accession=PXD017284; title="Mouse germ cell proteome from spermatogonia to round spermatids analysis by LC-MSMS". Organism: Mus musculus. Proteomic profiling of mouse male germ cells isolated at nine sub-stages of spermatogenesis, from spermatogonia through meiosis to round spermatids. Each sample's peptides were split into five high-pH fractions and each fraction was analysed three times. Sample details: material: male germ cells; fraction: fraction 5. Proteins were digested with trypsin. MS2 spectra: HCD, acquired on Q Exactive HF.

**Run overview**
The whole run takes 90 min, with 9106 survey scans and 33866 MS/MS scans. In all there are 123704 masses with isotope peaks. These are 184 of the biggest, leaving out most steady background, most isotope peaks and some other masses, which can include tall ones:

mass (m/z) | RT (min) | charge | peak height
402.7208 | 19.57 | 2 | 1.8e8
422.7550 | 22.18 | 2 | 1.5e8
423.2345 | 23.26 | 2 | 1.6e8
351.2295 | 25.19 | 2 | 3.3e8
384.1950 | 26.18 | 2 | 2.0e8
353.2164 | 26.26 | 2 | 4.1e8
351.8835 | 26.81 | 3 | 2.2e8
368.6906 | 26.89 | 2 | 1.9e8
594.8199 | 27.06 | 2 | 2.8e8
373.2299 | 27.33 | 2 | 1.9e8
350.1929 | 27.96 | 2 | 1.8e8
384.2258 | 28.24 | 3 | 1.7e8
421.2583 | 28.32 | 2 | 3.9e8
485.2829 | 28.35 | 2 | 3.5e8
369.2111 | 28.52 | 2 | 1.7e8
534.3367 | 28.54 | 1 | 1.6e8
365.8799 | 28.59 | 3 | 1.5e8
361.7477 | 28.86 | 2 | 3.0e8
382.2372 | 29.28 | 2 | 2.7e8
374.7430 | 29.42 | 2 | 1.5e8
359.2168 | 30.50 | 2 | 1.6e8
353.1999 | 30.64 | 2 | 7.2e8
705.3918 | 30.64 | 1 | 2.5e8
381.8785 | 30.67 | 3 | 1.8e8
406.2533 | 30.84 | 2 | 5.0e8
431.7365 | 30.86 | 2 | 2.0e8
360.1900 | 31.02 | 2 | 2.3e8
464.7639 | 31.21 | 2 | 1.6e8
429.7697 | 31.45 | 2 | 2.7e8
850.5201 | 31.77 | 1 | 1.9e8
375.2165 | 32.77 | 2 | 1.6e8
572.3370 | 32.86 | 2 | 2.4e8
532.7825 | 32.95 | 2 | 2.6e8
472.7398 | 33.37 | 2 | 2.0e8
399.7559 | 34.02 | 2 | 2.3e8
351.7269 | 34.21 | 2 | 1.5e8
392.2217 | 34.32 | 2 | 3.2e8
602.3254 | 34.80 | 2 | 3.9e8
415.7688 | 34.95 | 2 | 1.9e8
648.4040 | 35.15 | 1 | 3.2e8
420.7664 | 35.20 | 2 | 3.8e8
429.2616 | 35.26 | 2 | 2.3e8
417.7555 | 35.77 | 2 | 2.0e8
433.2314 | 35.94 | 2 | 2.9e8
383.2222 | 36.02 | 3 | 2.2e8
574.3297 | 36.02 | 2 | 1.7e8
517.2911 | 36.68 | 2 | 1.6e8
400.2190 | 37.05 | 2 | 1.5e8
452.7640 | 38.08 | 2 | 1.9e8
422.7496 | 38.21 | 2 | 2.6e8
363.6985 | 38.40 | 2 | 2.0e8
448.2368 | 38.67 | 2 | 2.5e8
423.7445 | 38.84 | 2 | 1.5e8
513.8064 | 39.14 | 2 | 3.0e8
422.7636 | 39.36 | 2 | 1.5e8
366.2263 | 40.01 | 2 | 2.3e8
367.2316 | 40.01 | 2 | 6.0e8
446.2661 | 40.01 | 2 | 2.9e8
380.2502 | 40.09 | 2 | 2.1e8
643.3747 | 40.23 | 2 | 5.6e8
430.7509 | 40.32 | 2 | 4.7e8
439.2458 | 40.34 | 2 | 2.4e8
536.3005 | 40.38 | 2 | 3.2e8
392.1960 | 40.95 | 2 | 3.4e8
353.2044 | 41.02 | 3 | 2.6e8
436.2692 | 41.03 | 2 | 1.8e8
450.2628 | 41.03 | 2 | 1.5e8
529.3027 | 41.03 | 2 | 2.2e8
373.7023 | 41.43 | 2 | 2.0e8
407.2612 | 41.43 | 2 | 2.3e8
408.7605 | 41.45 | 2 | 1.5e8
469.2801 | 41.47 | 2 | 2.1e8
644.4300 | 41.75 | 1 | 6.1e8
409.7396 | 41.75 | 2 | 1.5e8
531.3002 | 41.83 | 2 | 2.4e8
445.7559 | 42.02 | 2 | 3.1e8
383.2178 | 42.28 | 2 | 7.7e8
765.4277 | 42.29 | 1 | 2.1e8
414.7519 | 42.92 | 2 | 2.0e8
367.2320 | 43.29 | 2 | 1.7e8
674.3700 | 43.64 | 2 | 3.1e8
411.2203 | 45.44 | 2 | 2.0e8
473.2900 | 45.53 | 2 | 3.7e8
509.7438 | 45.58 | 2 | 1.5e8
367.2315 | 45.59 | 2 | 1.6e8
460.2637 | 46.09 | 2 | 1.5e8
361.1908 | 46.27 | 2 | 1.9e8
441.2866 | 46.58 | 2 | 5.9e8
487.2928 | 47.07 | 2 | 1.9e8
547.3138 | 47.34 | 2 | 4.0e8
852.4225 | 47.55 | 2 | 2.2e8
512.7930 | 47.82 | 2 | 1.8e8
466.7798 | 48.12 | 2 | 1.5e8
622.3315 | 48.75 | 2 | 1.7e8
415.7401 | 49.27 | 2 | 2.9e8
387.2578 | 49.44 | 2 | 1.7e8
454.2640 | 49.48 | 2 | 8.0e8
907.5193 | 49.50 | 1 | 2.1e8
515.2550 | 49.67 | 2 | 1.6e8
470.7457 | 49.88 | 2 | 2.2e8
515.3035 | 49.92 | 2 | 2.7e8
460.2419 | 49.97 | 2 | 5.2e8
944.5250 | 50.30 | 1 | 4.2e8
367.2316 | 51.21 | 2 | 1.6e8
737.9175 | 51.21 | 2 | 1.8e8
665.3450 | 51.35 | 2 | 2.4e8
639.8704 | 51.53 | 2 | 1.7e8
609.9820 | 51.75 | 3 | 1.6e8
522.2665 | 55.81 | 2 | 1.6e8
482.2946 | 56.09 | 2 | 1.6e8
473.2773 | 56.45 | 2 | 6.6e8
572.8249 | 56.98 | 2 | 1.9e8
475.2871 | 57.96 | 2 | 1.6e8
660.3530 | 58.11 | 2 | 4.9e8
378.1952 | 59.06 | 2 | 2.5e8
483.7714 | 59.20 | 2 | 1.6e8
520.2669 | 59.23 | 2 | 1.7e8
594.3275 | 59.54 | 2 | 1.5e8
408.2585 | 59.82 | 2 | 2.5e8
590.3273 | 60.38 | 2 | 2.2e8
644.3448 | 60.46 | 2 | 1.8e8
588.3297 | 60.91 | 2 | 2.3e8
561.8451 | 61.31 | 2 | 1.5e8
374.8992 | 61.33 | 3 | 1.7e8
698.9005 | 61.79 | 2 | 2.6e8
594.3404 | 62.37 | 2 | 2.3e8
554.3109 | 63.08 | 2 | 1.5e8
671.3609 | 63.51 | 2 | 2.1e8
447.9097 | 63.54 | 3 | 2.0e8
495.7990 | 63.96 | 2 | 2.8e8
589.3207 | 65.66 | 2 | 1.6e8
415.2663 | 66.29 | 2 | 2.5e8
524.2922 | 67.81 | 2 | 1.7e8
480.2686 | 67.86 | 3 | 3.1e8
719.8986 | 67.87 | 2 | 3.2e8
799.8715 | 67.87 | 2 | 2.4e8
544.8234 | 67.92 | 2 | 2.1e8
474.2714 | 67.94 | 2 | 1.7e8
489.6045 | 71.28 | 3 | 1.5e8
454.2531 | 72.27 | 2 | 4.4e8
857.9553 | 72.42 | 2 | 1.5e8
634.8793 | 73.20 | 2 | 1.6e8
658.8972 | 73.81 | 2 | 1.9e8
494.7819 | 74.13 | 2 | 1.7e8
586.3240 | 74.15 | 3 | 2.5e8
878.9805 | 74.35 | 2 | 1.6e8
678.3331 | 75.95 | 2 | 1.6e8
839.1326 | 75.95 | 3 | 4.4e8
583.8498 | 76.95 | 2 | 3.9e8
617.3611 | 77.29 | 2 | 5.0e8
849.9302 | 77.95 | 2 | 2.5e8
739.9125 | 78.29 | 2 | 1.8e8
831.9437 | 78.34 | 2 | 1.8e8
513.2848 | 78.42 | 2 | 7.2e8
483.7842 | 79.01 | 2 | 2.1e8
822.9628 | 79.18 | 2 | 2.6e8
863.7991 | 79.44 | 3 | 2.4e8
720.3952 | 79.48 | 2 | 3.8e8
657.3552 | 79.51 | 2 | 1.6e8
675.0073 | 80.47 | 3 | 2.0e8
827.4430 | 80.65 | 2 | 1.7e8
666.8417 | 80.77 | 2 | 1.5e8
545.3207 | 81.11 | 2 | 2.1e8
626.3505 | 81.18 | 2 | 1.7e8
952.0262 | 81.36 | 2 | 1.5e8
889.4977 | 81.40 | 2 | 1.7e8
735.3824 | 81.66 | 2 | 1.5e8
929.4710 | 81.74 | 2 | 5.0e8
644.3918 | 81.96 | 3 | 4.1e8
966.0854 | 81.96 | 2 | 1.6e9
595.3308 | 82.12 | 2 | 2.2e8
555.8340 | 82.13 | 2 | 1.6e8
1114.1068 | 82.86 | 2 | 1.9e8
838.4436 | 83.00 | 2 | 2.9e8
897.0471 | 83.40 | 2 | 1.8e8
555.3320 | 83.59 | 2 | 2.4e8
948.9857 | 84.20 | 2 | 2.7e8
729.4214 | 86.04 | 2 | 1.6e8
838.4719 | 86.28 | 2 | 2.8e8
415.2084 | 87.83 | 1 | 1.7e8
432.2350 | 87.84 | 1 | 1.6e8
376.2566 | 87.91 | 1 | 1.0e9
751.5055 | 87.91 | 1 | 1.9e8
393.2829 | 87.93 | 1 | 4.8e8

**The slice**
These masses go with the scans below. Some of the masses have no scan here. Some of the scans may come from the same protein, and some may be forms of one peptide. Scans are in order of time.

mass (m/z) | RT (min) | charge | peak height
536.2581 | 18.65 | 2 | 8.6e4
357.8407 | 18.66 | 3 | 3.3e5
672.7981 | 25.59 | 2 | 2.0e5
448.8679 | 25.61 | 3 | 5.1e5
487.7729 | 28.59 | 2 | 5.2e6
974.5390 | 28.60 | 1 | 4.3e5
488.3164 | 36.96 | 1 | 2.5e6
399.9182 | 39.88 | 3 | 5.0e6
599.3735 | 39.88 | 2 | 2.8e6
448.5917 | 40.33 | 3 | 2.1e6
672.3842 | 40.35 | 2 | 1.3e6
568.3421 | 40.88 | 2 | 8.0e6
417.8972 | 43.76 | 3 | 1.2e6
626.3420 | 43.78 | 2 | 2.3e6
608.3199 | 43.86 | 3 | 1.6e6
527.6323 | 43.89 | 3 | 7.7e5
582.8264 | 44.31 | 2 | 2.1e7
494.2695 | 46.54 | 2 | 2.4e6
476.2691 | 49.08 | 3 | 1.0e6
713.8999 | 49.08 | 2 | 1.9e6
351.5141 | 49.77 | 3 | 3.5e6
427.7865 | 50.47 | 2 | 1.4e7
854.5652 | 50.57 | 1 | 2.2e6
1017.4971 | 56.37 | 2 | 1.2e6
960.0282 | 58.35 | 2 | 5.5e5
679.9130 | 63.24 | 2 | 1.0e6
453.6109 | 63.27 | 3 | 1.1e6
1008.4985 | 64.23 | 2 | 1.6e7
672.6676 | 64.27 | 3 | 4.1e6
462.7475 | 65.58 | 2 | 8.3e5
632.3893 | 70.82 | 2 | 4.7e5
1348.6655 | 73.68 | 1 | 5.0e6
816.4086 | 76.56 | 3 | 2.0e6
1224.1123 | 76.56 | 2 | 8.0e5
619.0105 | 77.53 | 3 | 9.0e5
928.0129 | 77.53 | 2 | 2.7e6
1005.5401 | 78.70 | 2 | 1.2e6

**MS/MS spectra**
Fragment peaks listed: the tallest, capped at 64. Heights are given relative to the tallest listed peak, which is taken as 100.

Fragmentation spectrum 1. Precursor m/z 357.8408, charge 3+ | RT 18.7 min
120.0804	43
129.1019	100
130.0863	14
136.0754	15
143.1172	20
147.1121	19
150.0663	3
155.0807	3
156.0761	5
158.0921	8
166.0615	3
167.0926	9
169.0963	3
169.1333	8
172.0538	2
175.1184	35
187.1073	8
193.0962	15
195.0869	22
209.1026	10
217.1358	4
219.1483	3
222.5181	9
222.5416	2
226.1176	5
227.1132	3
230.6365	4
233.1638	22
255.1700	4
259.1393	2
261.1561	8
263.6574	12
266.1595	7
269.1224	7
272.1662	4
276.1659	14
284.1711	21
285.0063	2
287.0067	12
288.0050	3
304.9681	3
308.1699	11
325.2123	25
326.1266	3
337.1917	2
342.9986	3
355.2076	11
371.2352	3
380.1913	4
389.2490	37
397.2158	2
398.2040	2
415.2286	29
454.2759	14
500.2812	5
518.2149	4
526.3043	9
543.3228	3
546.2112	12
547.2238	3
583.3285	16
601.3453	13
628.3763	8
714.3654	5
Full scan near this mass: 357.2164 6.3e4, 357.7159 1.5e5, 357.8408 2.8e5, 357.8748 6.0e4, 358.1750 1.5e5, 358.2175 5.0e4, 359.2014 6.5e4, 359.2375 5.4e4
Matched peaks: 175.1184 (y1); 276.1659 (y2); 389.2490 (y3); 526.3043 (y4); 263.6574 (y4++); 583.3285 (y5); 714.3654 (y6); 195.0869 (b2); 546.2112 (b5); 158.0921 (y1-NH3); 259.1393 (y2-NH3); 371.2352 (y3-H2O); 167.0926 (a2); 518.2149 (a5); 308.1699 (internal GHL); 326.1266 (internal MGH); 136.0754 (immonium Y)
Candidate peptides:
1. HGYMGHLTR [confident]
Protein: Serine/threonine-protein phosphatase 6 regulatory subunit 3 (Ppp6r3, Q922D4)

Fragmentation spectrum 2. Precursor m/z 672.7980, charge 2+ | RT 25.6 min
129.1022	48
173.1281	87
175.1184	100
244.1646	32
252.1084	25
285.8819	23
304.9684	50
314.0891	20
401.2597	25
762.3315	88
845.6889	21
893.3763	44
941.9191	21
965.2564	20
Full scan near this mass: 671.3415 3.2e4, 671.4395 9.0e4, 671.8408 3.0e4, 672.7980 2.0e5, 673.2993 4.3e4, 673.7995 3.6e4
Matched peaks: 175.1184 (y1); 762.3315 (y6); 893.3763 (y7); 173.1281 (a2); 252.1084 (internal GGH)
Candidate peptides:
1. SLGGHMTMMHSR [probable]
Protein: Zinc finger homeobox protein 3 (Zfhx3, Q61329) (or a close relative)

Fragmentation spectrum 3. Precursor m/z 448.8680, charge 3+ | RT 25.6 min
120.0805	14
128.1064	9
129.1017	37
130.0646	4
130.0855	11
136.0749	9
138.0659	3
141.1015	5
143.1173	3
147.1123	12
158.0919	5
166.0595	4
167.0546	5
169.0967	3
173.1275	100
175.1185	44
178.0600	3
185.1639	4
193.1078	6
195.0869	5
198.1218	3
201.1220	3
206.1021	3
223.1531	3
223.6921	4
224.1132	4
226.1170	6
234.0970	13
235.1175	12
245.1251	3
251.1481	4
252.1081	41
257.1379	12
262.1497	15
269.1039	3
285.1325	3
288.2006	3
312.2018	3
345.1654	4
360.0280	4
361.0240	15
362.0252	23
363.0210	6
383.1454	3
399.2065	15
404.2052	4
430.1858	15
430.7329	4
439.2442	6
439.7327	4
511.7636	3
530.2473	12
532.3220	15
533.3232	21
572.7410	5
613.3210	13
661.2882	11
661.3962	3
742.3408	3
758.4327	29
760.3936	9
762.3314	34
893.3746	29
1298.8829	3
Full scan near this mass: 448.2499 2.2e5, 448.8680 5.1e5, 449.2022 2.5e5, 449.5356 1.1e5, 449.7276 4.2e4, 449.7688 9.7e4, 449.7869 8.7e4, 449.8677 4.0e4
Same neutral mass as scan 2, in a different charge state and at about the same time. Recurring here: scan 2's y1, y6 and y7.
Matched peaks: 175.1185 (y1); 262.1497 (y2); 399.2065 (y3); 530.2473 (y4); 661.2882 (y5); 762.3314 (y6); 893.3746 (y7); 572.7410 (y10++); 201.1220 (b2); 158.0919 (y1-NH3); 245.1251 (y2-NH3); 173.1275 (a2); 252.1081 (internal GGH); 383.1454 (internal GGHM)
Candidate peptides:
1. SLGGHMTMMHSR [confident]
Protein: Zinc finger homeobox protein 3 (Zfhx3, Q61329) (or a close relative)

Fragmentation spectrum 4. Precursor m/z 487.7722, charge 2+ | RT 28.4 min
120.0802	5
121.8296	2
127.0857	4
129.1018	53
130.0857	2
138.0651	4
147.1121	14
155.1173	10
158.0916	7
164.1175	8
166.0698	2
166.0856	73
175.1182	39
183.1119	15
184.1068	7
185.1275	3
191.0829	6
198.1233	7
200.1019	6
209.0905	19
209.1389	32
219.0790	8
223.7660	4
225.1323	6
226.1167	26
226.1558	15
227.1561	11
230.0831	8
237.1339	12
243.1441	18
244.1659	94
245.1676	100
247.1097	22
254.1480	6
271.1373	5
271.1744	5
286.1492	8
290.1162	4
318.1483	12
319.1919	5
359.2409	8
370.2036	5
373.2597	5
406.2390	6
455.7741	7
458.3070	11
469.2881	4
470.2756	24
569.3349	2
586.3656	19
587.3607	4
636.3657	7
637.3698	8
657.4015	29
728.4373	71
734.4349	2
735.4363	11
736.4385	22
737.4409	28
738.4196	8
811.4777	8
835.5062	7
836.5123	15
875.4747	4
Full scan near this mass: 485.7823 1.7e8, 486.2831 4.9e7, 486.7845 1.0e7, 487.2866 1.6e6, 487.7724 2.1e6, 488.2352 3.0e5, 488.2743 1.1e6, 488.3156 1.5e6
Matched peaks: 175.1182 (y1); 359.2409 (y3); 458.3070 (y4); 586.3656 (y5); 657.4015 (y6); 728.4373 (y7); 875.4747 (y8); 247.1097 (b2); 318.1483 (b3); 158.0916 (y1-NH3); 271.1744 (y2-NH3); 569.3349 (y5-NH3); 811.4777 (y8-CH4SO); 183.1119 (b2-CH4SO); 254.1480 (b3-CH4SO); 455.7741 (parent-CH4SO++); 271.1373 (internal AAQ); 290.1162 (internal M[Oxidation]AA)
Candidate peptides:
1. VM[Oxidation]AAQVALR [confident]
Protein: Doublesex- and mab-3-related transcription factor 1 (Dmrt1, Q9QZ59) (or a close relative)

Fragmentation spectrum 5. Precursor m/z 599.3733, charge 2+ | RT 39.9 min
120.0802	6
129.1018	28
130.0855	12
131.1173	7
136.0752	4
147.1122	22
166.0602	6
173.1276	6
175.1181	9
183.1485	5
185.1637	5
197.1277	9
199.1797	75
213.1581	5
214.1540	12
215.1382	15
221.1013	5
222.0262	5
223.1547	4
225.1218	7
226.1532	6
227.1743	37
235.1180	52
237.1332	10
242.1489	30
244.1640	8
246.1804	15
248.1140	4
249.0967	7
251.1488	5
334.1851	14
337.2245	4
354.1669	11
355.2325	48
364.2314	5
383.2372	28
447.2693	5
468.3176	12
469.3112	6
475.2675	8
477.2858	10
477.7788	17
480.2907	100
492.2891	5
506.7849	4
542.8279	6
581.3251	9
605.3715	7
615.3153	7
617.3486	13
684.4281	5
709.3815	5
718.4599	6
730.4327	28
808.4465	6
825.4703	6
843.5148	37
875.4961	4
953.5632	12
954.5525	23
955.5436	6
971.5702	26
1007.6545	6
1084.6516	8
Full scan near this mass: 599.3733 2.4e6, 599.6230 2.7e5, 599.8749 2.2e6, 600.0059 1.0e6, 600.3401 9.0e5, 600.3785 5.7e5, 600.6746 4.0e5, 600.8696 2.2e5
Matched peaks: 147.1122 (y1); 246.1804 (y2); 383.2372 (y3); 480.2907 (y4); 617.3486 (y5); 730.4327 (y6); 843.5148 (y7); 971.5702 (y8); 1084.6516 (y9); 542.8279 (y9++); 227.1743 (b2); 355.2325 (b3); 468.3176 (b4); 718.4599 (b6); 129.1018 (y1-H2O); 130.0855 (y1-NH3); 954.5525 (y8-NH3); 477.7788 (y8-NH3++); 337.2245 (b3-H2O); 199.1797 (a2); 214.1540 (internal LQ-CO); 223.1547 (internal LH-CO); 235.1180 (internal HP); 237.1332 (internal HV); 242.1489 (internal LQ); 251.1488 (internal LH); 334.1851 (internal PHV); 364.2314 (internal LLH); 492.2891 (internal QLLH)
Candidate peptides:
1. ILQLLHPHVK [confident]
Protein: Microprocessor complex subunit DGCR8 (Dgcr8, Q9EQM6)

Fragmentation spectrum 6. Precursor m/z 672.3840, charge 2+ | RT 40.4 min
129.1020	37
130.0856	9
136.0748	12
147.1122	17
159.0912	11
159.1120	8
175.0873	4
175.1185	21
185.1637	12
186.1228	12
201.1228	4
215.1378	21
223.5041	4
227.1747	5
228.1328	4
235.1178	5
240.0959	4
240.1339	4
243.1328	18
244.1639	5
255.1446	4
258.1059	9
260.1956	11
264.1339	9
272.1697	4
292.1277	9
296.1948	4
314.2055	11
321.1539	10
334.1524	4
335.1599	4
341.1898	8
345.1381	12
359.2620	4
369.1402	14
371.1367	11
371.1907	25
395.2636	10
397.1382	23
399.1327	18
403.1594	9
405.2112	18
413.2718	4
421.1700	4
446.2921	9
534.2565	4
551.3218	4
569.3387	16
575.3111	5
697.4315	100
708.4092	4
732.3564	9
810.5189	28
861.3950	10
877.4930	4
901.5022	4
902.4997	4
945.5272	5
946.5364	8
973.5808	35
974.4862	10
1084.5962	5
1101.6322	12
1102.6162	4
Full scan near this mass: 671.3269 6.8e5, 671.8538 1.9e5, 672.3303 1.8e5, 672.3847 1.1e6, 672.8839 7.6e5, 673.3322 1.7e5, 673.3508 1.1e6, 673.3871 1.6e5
Matched peaks: 147.1122 (y1); 260.1956 (y2); 697.4315 (y6); 810.5189 (y7); 973.5808 (y8); 1101.6322 (y9); 551.3218 (y9++); 243.1328 (b2); 371.1907 (b3); 534.2565 (b4); 129.1020 (y1-H2O); 130.0856 (y1-NH3); 215.1378 (a2); 240.0959 (internal EQ-H2O); 258.1059 (internal EQ); 264.1339 (internal QY-CO); 292.1277 (internal QY); 341.1898 (internal PSR); 403.1594 (internal EQY-H2O); 405.2112 (internal QYL); 421.1700 (internal EQY); 136.0748 (immonium Y)
Candidate peptides:
1. LEQYLPSRPLK [confident]
Protein: Choline/ethanolamine kinase (Chkb, O55229)

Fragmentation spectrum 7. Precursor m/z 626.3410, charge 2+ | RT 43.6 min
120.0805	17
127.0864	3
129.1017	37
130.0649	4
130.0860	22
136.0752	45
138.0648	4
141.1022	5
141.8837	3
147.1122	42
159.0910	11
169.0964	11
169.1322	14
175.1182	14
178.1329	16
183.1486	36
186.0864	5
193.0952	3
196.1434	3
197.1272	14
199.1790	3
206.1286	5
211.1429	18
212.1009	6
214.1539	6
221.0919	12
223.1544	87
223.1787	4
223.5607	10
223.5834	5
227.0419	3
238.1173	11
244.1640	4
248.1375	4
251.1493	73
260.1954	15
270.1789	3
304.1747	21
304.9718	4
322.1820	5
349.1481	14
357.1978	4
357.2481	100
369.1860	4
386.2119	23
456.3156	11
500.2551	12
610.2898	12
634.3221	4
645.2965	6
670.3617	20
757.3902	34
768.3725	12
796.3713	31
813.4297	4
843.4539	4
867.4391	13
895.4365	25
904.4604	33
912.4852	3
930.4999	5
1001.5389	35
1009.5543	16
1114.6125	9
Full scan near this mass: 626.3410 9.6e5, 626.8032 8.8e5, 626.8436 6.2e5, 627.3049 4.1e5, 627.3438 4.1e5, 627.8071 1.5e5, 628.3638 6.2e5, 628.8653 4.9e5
Matched peaks: 147.1122 (y1); 260.1954 (y2); 357.2481 (y3); 456.3156 (y4); 930.4999 (y9); 1001.5389 (y10); 1114.6125 (y11); 251.1493 (b2); 322.1820 (b3); 610.2898 (b7); 796.3713 (b8); 895.4365 (b9); 129.1017 (y1-H2O); 130.0860 (y1-NH3); 912.4852 (y9-H2O); 304.1747 (b3-H2O); 223.1544 (a2); 768.3725 (a8); 867.4391 (a9); 169.1322 (internal VP-CO); 183.1486 (internal PI-CO); 197.1272 (internal VP); 211.1429 (internal PI); 159.0910 (immonium W)
Candidate peptides:
1. HLASSGGWVPIK [confident]
Protein: Centrosomal protein CCDC61 (Ccdc61, Q3UJV1)

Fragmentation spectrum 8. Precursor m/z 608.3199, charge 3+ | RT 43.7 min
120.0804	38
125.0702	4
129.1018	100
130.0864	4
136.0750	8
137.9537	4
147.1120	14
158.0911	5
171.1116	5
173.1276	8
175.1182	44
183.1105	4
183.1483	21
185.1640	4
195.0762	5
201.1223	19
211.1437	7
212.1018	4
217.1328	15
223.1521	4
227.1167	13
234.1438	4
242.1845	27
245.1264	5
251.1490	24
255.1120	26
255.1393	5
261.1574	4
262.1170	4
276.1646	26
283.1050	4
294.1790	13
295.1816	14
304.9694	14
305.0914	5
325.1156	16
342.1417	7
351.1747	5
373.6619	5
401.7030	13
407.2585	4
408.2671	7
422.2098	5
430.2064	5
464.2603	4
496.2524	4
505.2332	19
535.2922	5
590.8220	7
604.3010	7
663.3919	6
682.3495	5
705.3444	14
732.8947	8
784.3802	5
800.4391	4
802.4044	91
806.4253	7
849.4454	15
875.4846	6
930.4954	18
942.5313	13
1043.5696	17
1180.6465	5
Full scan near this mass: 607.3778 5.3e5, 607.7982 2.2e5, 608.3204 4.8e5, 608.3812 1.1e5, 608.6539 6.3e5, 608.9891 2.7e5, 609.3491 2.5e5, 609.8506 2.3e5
Matched peaks: 175.1182 (y1); 505.2332 (y4); 604.3010 (y5); 705.3444 (y6); 802.4044 (y7); 401.7030 (y7++); 930.4954 (y8); 1043.5696 (y9); 1180.6465 (y10); 590.8220 (y10++); 732.8947 (y13++); 806.4253 (y14++); 212.1018 (b2); 430.2064 (b4); 158.0911 (y1-NH3); 195.0762 (b2-NH3); 342.1417 (b3-NH3); 351.1747 (internal NVH); 422.2098 (internal ANVH); 464.2603 (internal NVHL); 120.0804 (immonium F)
Candidate peptides:
1. NPFANVHLKPTVTNDR [confident]
Protein: BAR/IMD domain-containing adapter protein 2 (Baiap2, Q8BKX1)

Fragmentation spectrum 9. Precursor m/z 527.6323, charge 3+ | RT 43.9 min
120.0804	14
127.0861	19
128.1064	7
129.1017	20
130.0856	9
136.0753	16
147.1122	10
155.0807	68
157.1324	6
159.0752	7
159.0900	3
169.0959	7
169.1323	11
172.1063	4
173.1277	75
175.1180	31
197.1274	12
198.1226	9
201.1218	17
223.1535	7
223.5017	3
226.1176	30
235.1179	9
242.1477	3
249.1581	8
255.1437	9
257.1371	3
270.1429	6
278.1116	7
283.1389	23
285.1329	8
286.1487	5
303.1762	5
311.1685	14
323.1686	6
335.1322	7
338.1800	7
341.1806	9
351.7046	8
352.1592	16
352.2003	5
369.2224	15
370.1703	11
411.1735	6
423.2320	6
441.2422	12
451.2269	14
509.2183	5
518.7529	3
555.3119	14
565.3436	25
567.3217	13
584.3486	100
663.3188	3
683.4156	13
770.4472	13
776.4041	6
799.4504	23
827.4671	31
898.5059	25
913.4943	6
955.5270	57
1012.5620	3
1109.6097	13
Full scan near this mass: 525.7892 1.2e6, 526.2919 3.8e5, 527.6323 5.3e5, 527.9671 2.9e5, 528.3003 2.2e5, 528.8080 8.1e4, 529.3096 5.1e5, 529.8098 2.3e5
Matched peaks: 175.1180 (y1); 369.2224 (y3); 565.3436 (y5); 351.7046 (y6++); 799.4504 (y7); 913.4943 (y8); 1012.5620 (y9); 1109.6097 (y10); 555.3119 (y10++); 201.1218 (b2); 255.1437 (y2-NH3); 352.2003 (y3-NH3); 270.1429 (b3-H2O); 341.1806 (b4-H2O); 173.1277 (a2); 311.1685 (internal PVN)
Candidate peptides:
1. SISALPVNPHPVPPR [confident]
Protein: Roquin-1 (Rc3h1, Q4VGL6)

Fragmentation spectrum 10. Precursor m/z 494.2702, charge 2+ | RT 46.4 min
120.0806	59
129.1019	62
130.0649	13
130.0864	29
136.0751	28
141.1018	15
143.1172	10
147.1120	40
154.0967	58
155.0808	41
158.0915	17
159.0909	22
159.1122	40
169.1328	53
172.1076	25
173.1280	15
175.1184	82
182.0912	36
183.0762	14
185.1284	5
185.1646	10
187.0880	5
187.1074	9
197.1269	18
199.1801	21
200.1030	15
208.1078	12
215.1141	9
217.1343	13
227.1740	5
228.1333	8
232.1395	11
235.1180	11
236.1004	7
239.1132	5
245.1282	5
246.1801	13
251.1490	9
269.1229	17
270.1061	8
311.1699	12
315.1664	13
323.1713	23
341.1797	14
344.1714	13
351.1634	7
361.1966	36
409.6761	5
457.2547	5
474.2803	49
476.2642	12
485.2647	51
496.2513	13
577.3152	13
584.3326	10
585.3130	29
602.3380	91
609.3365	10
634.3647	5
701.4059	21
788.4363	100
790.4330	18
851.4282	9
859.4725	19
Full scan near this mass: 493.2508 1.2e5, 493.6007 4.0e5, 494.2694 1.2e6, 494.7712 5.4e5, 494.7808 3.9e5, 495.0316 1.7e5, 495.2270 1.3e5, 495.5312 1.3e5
Matched peaks: 175.1184 (y1); 361.1966 (y2); 474.2803 (y3); 602.3380 (y4); 701.4059 (y5); 788.4363 (y6); 859.4725 (y7); 200.1030 (b2); 158.0915 (y1-NH3); 344.1714 (y2-NH3); 457.2547 (y3-NH3); 585.3130 (y4-NH3); 182.0912 (b2-H2O); 183.0762 (b2-NH3); 269.1229 (b3-H2O); 270.1061 (b3-NH3); 496.2513 (b5-H2O); 609.3365 (b6-H2O); 172.1076 (a2); 485.2647 (parent-H2O++); 159.1122 (internal SV-CO); 187.1074 (internal SV); 228.1333 (internal VQ); 315.1664 (internal SVQ); 159.0909 (immonium W)
Candidate peptides:
1. QASVQLWR [confident]
Protein: Trafficking protein particle complex subunit 12 (Trappc12, Q8K2L8)

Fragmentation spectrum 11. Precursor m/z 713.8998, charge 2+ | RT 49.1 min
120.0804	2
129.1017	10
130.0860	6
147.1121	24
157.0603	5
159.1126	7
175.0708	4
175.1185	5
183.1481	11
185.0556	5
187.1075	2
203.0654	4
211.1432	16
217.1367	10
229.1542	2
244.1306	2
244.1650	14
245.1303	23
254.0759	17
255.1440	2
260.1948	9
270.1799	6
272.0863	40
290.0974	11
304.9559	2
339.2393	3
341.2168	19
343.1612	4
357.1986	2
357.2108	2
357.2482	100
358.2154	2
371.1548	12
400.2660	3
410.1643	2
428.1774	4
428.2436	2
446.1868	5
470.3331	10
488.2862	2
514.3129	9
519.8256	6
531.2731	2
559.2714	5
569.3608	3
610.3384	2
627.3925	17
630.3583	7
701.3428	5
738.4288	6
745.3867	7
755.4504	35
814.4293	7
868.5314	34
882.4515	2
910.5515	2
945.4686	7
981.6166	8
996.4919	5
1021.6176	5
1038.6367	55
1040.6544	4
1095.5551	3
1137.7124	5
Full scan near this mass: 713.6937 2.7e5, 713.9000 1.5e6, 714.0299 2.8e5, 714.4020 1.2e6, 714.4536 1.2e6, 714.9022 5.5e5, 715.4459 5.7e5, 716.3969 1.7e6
Matched peaks: 147.1121 (y1); 244.1650 (y2); 400.2660 (y3); 514.3129 (y4); 627.3925 (y5); 755.4504 (y6); 868.5314 (y7); 981.6166 (y8); 1038.6367 (y9); 519.8256 (y9++); 1137.7124 (y10); 569.3608 (y10++); 203.0654 (b2); 290.0974 (b3); 446.1868 (b5); 559.2714 (b6); 129.1017 (y1-H2O); 130.0860 (y1-NH3); 738.4288 (y6-NH3); 1021.6176 (y9-NH3); 185.0556 (b2-H2O); 272.0863 (b3-H2O); 371.1548 (b4-H2O); 428.1774 (b5-H2O); 175.0708 (a2); 531.2731 (a6); 159.1126 (internal SV-CO); 187.1075 (internal SV); 244.1306 (internal SVG); 270.1799 (internal VGL); 357.2108 (internal SVGL)
Candidate peptides:
1. N[Deamidated]SSVGLIQLNRPK [confident]
Protein: Enoyl-CoA hydratase, mitochondrial (Echs1, Q8BH95)

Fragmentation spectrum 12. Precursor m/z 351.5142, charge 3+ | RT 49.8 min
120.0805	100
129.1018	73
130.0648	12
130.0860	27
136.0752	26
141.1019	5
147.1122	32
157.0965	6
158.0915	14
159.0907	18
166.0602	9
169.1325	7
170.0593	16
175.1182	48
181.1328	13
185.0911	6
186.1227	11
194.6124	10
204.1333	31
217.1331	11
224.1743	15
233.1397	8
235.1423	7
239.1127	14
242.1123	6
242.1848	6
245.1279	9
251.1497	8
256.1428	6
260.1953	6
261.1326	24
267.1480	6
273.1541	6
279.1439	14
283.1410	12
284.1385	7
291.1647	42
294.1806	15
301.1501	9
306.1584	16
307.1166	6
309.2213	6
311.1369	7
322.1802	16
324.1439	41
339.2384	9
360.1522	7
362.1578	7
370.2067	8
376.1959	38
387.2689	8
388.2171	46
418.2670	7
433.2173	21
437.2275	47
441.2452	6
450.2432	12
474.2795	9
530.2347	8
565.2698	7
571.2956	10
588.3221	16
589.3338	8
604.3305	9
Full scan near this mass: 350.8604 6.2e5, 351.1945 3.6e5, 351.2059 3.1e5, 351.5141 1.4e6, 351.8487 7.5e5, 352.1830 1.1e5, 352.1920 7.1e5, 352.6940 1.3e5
Matched peaks: 147.1122 (y1); 204.1333 (y2); 291.1647 (y3); 388.2171 (y4); 194.6124 (y4++); 324.1439 (b2); 437.2275 (b3); 129.1018 (y1-H2O); 130.0860 (y1-NH3); 186.1227 (y2-H2O); 273.1541 (y3-H2O); 370.2067 (y4-H2O); 242.1123 (internal PSG); 159.0907 (immonium W)
Candidate peptides:
1. WHIPMPSGK [confident]
Protein: Transmembrane protein 87A (Tmem87a, Q8BXN9)

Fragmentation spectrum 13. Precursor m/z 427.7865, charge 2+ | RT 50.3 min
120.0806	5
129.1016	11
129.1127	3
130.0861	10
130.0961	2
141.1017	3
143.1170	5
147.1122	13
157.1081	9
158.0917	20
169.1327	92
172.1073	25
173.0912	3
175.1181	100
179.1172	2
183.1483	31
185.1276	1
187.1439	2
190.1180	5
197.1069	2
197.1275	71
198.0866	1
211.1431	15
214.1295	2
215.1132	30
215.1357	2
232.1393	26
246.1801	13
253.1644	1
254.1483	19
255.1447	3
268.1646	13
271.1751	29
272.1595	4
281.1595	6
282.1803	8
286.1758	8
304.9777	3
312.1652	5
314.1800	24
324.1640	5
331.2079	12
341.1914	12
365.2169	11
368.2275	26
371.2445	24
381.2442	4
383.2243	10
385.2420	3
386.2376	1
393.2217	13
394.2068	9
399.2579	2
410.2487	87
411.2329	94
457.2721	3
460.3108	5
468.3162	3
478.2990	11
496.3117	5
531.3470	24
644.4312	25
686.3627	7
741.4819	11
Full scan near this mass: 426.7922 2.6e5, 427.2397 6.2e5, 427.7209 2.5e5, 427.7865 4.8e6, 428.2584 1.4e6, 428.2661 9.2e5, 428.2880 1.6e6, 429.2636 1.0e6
Matched peaks: 147.1122 (y1); 246.1801 (y2); 460.3108 (y4); 531.3470 (y5); 644.4312 (y6); 741.4819 (y7); 371.2445 (y7++); 211.1431 (b2); 496.3117 (b5); 129.1016 (y1-H2O); 130.0861 (y1-NH3); 478.2990 (b5-H2O); 183.1483 (a2); 468.3162 (a5)
Candidate peptides:
1. LPLATIVK [confident]
Protein: Metastasis-associated protein MTA2 (Mta2, Q9R190)

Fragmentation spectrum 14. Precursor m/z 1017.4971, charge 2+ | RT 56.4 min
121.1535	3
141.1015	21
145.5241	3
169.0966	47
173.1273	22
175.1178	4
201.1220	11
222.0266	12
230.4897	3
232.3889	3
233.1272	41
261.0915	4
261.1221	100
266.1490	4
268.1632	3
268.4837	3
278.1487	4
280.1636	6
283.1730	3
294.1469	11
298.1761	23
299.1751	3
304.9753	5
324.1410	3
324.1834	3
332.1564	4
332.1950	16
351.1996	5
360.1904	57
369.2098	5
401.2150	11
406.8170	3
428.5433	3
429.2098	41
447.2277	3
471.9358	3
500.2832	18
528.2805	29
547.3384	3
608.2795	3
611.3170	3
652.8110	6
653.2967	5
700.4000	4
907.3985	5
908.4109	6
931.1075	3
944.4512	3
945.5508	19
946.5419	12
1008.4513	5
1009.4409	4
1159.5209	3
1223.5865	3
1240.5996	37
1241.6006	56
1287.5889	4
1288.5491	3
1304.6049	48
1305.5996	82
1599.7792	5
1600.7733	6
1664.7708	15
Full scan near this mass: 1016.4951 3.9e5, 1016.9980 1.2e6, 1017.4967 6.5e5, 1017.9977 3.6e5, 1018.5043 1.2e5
Matched peaks: 294.1469 (y2); 608.2795 (y4); 907.3985 (y7); 1008.4513 (y8); 1304.6049 (y11); 652.8110 (y11++); 201.1220 (b2); 298.1761 (b3); 369.2098 (b4); 944.4512 (y8-CH4SO); 1240.5996 (y11-CH4SO); 1287.5889 (y11-NH3); 1599.7792 (y14-CH4SO); 280.1636 (b3-H2O); 351.1996 (b4-H2O); 611.3170 (b6-H2O); 173.1273 (a2); 1241.6006 (y11-CH4SO isotope); 1305.5996 (y11 isotope); 1600.7733 (y14-CH4SO isotope)
Candidate peptides:
1. SLPAPYVPAQTGNQWQM[Oxidation]K with an M+2 precursor [possible]
2. SLPAPYVPAQ[Deamidated]TGNQWQM[Oxidation]K with an M+1 precursor [unlikely]
The 1 Da shift has two readings: isotope or deamidation.
Protein: Doublesex- and mab-3-related transcription factor 1 (Dmrt1, Q9QZ59)

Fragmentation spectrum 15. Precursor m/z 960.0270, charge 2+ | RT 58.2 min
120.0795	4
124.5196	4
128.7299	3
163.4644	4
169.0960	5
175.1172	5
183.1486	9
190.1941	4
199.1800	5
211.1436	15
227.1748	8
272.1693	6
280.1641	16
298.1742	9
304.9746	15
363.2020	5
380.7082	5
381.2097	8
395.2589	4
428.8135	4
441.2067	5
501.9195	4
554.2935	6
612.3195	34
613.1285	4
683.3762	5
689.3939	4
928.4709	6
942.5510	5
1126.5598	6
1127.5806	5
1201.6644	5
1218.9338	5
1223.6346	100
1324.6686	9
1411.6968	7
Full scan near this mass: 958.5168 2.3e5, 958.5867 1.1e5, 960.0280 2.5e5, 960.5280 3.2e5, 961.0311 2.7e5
Matched peaks: 175.1172 (y1); 272.1693 (y2); 683.3762 (y7); 928.4709 (y10); 1126.5598 (y12); 1223.6346 (y13); 612.3195 (y13++); 1324.6686 (y14); 1411.6968 (y15); 227.1748 (b2); 395.2589 (b4); 199.1800 (a2); 169.0960 (internal AP); 183.1486 (internal PL-CO); 211.1436 (internal PL); 280.1641 (internal PLS-H2O); 298.1742 (internal PLS)
Candidate peptides:
1. LLAPLSTPPTASSPSAGVPR [probable]
Protein: Isoform 2 of Calpain-15 (Capn15, Q9JLG8-2) (or a close relative)

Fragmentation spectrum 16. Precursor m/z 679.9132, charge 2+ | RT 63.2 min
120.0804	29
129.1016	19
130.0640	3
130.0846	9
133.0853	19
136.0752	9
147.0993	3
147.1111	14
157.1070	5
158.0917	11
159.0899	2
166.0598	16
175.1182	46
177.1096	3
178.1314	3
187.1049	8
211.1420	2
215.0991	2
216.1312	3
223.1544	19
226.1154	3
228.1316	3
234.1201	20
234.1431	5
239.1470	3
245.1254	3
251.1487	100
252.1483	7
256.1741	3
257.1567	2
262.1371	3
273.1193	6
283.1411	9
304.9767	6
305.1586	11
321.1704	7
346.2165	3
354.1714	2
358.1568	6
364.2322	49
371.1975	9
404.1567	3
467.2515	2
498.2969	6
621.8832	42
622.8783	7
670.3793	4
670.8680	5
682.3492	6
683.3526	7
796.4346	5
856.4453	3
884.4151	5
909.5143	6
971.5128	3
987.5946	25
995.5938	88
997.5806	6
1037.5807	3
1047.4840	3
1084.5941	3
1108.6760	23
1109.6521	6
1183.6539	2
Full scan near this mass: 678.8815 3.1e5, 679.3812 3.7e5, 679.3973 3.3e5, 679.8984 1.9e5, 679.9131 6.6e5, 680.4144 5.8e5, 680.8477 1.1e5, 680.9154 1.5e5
Matched peaks: 175.1182 (y1); 995.5938 (y8); 498.2969 (y8++); 1108.6760 (y9); 251.1487 (b2); 364.2322 (b3); 157.1070 (y1-H2O); 158.0917 (y1-NH3); 223.1544 (a2); 211.1420 (internal LP); 226.1154 (internal PQ)
Candidate peptides:
1. LHLPQQLLLQR [probable]
Protein: E3 ubiquitin-protein ligase TRIM41 (Trim41, Q5NCC3)

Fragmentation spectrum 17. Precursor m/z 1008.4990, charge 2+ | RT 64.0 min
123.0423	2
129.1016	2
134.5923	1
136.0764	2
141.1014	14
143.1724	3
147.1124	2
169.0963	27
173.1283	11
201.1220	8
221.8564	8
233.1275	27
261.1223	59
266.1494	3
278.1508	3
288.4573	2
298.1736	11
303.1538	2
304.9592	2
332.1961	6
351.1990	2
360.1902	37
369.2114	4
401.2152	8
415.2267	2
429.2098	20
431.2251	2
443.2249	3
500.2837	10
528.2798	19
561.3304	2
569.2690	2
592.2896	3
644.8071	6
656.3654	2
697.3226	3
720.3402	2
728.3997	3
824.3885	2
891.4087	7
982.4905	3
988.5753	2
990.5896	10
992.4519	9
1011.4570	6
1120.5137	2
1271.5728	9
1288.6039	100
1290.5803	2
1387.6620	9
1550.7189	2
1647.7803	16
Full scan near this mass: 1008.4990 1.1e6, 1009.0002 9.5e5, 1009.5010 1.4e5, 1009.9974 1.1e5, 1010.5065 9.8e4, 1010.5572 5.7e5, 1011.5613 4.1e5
Matched peaks: 147.1124 (y1); 278.1508 (y2); 592.2896 (y4); 720.3402 (y5); 891.4087 (y7); 992.4519 (y8); 1120.5137 (y9); 1288.6039 (y11); 644.8071 (y11++); 1387.6620 (y12); 1550.7189 (y13); 1647.7803 (y14); 824.3885 (y14++); 201.1220 (b2); 298.1736 (b3); 369.2114 (b4); 728.3997 (b7); 129.1016 (y1-H2O); 261.1223 (y2-NH3); 1271.5728 (y11-NH3); 351.1990 (b4-H2O); 173.1283 (a2); 141.1014 (internal PA-CO); 169.0963 (internal PA); 266.1494 (internal PAP); 360.1902 (internal PYV); 429.2098 (internal PAPY); 431.2251 (internal APYV); 528.2798 (internal PAPYV); 136.0764 (immonium Y)
Candidate peptides:
1. SLPAPYVPAQTGNQWQMK [confident]
Protein: Doublesex- and mab-3-related transcription factor 1 (Dmrt1, Q9QZ59)

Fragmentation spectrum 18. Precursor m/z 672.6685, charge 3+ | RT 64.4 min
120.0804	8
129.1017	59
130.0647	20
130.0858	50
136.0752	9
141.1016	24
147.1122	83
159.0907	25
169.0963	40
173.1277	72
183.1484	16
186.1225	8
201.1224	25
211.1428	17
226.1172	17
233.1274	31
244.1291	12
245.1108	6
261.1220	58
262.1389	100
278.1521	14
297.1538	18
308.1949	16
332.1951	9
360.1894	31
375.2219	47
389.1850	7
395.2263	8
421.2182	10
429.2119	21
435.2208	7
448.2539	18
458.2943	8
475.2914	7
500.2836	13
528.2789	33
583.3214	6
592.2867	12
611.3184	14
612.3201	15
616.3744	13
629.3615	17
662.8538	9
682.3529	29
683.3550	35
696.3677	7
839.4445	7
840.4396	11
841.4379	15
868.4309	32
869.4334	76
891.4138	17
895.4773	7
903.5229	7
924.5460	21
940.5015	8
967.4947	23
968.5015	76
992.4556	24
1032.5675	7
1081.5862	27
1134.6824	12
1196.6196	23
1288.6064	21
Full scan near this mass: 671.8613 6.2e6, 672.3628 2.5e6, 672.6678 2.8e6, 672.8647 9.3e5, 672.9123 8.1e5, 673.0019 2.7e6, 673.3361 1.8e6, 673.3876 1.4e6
The same neutral mass as scan 17, at another charge and at about the same time. The peaks in common include scan 17's b2, y1, y2, y4, y7, y8 and y11.
Matched peaks: 147.1122 (y1); 278.1521 (y2); 592.2867 (y4); 891.4138 (y7); 992.4556 (y8); 1288.6064 (y11); 201.1224 (b2); 129.1017 (y1-H2O); 130.0858 (y1-NH3); 261.1220 (y2-NH3); 389.1850 (y3-NH3); 448.2539 (b5-H2O); 611.3184 (b6-H2O); 173.1277 (a2); 297.1538 (internal PAQ); 360.1894 (internal PYV); 429.2119 (internal PAPY); 528.2789 (internal PAPYV); 136.0752 (immonium Y); 159.0907 (immonium W)
Candidate peptides:
1. SLPAPYVPAQTGNQWQMK [probable]
Protein: Doublesex- and mab-3-related transcription factor 1 (Dmrt1, Q9QZ59)

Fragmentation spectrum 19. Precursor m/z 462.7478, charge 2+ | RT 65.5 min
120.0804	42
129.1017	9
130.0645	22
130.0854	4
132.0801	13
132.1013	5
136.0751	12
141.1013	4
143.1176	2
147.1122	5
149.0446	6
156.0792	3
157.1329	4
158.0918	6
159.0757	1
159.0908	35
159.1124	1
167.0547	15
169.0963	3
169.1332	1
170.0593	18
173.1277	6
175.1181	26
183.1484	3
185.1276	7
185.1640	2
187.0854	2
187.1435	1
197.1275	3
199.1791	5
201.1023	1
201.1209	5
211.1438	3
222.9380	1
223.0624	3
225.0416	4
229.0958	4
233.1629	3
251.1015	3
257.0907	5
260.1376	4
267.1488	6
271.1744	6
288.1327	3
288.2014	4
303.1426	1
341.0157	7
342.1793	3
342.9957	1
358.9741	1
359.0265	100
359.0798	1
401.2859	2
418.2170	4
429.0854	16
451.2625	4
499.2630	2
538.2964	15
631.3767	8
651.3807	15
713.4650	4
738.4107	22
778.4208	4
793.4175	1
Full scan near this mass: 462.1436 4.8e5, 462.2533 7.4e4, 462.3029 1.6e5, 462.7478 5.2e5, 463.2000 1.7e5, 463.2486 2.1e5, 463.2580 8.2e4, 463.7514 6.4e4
Matched peaks: 175.1181 (y1); 288.2014 (y2); 451.2625 (y3); 538.2964 (y4); 651.3807 (y5); 738.4107 (y6); 158.0918 (y1-NH3); 271.1744 (y2-NH3); 136.0751 (immonium Y); 159.0908 (immonium W)
Candidate peptides:
1. WSLSYLR [confident]
Protein: Bifunctional peptidase and (3S)-lysyl hydroxylase Jmjd7 (Jmjd7, P0C872)

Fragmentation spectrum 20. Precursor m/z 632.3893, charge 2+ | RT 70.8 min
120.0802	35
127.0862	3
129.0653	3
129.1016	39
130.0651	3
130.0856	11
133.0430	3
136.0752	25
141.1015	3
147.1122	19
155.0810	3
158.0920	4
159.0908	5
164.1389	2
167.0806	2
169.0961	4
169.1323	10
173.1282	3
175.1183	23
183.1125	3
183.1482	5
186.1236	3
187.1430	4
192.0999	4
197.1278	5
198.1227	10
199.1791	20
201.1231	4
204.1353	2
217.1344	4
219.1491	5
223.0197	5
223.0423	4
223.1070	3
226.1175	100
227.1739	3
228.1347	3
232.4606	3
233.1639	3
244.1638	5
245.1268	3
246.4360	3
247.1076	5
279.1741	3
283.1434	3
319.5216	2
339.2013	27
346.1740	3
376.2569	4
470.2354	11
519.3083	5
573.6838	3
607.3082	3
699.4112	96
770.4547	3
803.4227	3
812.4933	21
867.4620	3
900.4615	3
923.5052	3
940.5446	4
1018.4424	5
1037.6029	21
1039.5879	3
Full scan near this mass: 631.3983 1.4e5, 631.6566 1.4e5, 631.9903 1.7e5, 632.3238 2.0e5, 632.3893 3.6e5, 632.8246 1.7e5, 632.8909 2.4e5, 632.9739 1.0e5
Matched peaks: 175.1183 (y1); 699.4112 (y6); 812.4933 (y7); 940.5446 (y8); 1037.6029 (y9); 519.3083 (y9++); 227.1739 (b2); 158.0920 (y1-NH3); 199.1791 (a2); 339.2013 (internal IPQ)
Candidate peptides:
1. LIPQIPISINR [confident]
Protein: 5-taurinomethyluridine-[tRNA] synthase subunit MTO1, mitochondrial (Mto1, Q923Z3)

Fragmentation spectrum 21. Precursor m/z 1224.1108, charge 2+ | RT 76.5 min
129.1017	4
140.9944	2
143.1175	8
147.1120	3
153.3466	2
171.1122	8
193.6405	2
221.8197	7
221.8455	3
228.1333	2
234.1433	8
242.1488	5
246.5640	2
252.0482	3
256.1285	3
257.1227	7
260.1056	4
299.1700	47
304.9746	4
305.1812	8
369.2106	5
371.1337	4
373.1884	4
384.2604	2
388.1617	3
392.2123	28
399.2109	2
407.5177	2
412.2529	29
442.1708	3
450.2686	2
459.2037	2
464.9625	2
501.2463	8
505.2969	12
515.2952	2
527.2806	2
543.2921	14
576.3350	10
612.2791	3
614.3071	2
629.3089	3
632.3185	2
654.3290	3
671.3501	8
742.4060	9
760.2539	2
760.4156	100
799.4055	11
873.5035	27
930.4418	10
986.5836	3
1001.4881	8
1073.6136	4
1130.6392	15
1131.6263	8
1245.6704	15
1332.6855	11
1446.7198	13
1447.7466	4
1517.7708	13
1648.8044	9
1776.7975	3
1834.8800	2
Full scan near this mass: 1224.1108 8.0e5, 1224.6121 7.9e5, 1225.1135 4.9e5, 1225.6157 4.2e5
Matched peaks: 147.1120 (y1); 234.1433 (y2); 305.1812 (y3); 392.2123 (y4); 505.2969 (y5); 576.3350 (y6); 760.4156 (y8); 873.5035 (y9); 986.5836 (y10); 1073.6136 (y11); 1130.6392 (y12); 1245.6704 (y13); 1332.6855 (y14); 1446.7198 (y15); 1517.7708 (y16); 1648.8044 (y17); 171.1122 (b2); 299.1700 (b3); 412.2529 (b4); 543.2921 (b5); 671.3501 (b6); 799.4055 (b7); 930.4418 (b8); 1001.4881 (b9); 129.1017 (y1-H2O); 742.4060 (y8-H2O); 654.3290 (b6-NH3); 143.1175 (a2); 384.2604 (a4); 515.2952 (a5); 228.1333 (internal VQ); 242.1488 (internal QL); 256.1285 (internal PSA); 257.1227 (internal QQ); 260.1056 (internal MQ); 369.2106 (internal LPSA); 373.1884 (internal QLM); 388.1617 (internal MQQ); 501.2463 (internal QLMQ); 527.2806 (internal PSALSA)
Candidate peptides:
1. AVQLMQQMANSN[Deamidated]GSILPSALSASK [confident]
Protein: BAR/IMD domain-containing adapter protein 2 (Baiap2, Q8BKX1)

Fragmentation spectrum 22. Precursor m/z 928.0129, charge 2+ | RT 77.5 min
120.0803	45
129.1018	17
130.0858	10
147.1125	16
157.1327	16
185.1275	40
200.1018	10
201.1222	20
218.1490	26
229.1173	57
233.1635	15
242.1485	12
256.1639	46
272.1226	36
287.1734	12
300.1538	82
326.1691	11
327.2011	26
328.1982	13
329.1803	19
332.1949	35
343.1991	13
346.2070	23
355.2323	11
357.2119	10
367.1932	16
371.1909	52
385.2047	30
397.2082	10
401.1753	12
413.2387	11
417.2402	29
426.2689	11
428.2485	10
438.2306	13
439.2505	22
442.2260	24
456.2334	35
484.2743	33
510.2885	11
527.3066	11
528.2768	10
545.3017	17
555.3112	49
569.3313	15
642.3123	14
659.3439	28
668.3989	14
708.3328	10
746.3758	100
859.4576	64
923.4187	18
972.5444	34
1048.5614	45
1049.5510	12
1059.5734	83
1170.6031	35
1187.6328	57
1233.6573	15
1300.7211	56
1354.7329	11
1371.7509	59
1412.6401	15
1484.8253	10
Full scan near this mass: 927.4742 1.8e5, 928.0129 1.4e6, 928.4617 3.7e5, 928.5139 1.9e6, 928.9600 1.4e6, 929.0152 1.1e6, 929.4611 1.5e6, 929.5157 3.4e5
Matched peaks: 147.1125 (y1); 218.1490 (y2); 346.2070 (y3); 417.2402 (y4); 545.3017 (y5); 659.3439 (y6); 746.3758 (y7); 859.4576 (y8); 972.5444 (y9); 1059.5734 (y10); 1187.6328 (y11); 1300.7211 (y12); 1371.7509 (y13); 1484.8253 (y14); 229.1173 (b2); 300.1538 (b3); 371.1909 (b4); 484.2743 (b5); 555.3112 (b6); 668.3989 (b7); 129.1018 (y1-H2O); 130.0858 (y1-NH3); 328.1982 (y3-H2O); 329.1803 (y3-NH3); 528.2768 (y5-NH3); 642.3123 (y6-NH3); 1170.6031 (y11-NH3); 1354.7329 (y13-NH3); 201.1222 (a2); 343.1991 (a4); 157.1327 (internal AL-CO); 185.1275 (internal AL); 200.1018 (internal QA); 242.1485 (internal LQ); 256.1639 (internal AAL); 272.1226 (internal EAA); 327.2011 (internal AALA); 385.2047 (internal EAAL); 401.1753 (internal SNQA); 426.2689 (internal LALQ); 428.2485 (internal LISN)
Candidate peptides:
1. VEAALALQSLISNQAQAK [confident]
Protein: Importin-8 (Ipo8, Q7TMY7)

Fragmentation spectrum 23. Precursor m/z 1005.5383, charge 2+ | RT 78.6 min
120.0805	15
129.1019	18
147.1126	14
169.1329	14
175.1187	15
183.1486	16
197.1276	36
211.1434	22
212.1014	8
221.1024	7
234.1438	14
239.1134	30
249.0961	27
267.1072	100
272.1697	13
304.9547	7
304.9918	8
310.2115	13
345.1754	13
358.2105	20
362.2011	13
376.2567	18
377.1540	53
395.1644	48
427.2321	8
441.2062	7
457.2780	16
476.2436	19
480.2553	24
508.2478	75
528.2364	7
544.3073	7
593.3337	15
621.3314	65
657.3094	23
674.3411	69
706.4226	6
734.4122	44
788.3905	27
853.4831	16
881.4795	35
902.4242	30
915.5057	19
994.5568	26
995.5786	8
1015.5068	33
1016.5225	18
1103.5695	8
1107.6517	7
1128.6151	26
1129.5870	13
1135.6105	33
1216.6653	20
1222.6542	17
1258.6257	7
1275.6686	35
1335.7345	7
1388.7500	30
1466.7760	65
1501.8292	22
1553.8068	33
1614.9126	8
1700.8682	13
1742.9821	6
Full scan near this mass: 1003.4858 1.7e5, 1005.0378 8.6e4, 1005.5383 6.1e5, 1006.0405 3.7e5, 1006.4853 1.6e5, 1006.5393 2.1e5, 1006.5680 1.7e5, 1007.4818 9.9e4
Matched peaks: 147.1126 (y1); 234.1438 (y2); 362.2011 (y3); 476.2436 (y4); 674.3411 (y6); 788.3905 (y7); 902.4242 (y8); 1015.5068 (y9); 1275.6686 (y11); 1388.7500 (y12); 1501.8292 (y13); 1614.9126 (y14); 1742.9821 (y15); 267.1072 (b2); 395.1644 (b3); 508.2478 (b4); 621.3314 (b5); 734.4122 (b6); 881.4795 (b7); 994.5568 (b8); 1107.6517 (b9); 1335.7345 (b11); 129.1019 (y1-H2O); 345.1754 (y3-NH3); 657.3094 (y6-NH3); 1258.6257 (y11-NH3); 249.0961 (b2-H2O); 377.1540 (b3-H2O); 239.1134 (a2); 480.2553 (a4); 593.3337 (a5); 706.4226 (a6); 853.4831 (a7); 212.1014 (internal NP); 441.2062 (internal PTNQ); 528.2364 (internal PTNQS); 120.0805 (immonium F)
Candidate peptides:
1. HEQILLFLLNNPTNQSK with an M+1 precursor [probable]

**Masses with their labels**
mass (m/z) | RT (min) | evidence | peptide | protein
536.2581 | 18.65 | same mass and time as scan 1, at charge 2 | HGYMGHLTR | Ppp6r3
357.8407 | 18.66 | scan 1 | HGYMGHLTR | Ppp6r3
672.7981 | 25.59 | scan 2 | SLGGHMTMMHSR | Zfhx3 (or a close relative)
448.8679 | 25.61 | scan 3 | SLGGHMTMMHSR | Zfhx3 (or a close relative)
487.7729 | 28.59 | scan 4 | VM[Oxidation]AAQVALR | Dmrt1 (or a close relative)
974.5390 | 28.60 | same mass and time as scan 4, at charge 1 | VM[Oxidation]AAQVALR | Dmrt1 (or a close relative)
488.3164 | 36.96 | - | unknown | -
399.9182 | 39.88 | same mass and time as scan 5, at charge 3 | ILQLLHPHVK | Dgcr8
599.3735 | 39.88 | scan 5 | ILQLLHPHVK | Dgcr8
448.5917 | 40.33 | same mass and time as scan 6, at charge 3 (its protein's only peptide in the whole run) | LEQYLPSRPLK | Chkb (rests on one peptide)
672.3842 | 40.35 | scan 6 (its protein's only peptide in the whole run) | LEQYLPSRPLK | Chkb (rests on one peptide)
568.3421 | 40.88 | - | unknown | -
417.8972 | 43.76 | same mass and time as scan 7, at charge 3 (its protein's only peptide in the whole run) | HLASSGGWVPIK | Ccdc61 (rests on one peptide)
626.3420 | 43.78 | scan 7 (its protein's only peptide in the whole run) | HLASSGGWVPIK | Ccdc61 (rests on one peptide)
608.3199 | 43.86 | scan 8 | NPFANVHLKPTVTNDR | Baiap2
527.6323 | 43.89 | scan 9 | SISALPVNPHPVPPR | Rc3h1
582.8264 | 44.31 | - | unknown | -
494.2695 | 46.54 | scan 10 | QASVQLWR | Trappc12
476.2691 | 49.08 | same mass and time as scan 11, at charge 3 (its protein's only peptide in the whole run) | N[Deamidated]SSVGLIQLNRPK | Echs1 (rests on one peptide)
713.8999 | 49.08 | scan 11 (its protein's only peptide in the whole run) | N[Deamidated]SSVGLIQLNRPK | Echs1 (rests on one peptide)
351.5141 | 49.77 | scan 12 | WHIPMPSGK | Tmem87a
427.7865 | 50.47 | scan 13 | LPLATIVK | Mta2
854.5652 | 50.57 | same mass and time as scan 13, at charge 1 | LPLATIVK | Mta2
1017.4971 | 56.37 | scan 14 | SLPAPYVPAQTGNQWQM[Oxidation]K with an M+2 precursor (uncertain) | Dmrt1
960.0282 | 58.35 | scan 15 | LLAPLSTPPTASSPSAGVPR | Capn15 (or a close relative)
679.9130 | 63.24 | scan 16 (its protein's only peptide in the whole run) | LHLPQQLLLQR | Trim41 (rests on one peptide)
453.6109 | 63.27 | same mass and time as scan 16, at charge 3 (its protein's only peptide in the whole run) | LHLPQQLLLQR | Trim41 (rests on one peptide)
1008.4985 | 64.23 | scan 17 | SLPAPYVPAQTGNQWQMK | Dmrt1
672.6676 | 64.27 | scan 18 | SLPAPYVPAQTGNQWQMK | Dmrt1
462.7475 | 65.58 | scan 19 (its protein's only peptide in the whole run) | WSLSYLR | Jmjd7 (rests on one peptide)
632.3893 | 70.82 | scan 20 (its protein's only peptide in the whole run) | LIPQIPISINR | Mto1 (rests on one peptide)
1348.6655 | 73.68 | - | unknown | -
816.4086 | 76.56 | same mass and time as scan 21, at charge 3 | AVQLMQQMANSN[Deamidated]GSILPSALSASK | Baiap2
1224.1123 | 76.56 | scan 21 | AVQLMQQMANSN[Deamidated]GSILPSALSASK | Baiap2
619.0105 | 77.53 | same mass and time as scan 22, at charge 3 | VEAALALQSLISNQAQAK | Ipo8
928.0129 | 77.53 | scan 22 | VEAALALQSLISNQAQAK | Ipo8
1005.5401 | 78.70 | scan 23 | HEQILLFLLNNPTNQSK with an M+1 precursor | -

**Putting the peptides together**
- Scans 4, 14, 17 and 18: 2 peptides of Doublesex- and mab-3-related transcription factor 1 (Dmrt1, Q9QZ59). These scans cover residues 112-120 and 257-274 of its 374 residues. 1 of the peptides could also come from a close relative.
- Scans 8 and 21: 2 peptides of BAR/IMD domain-containing adapter protein 2 (Baiap2, Q8BKX1). These scans cover residues 240-263 and 514-529 of its 535 residues.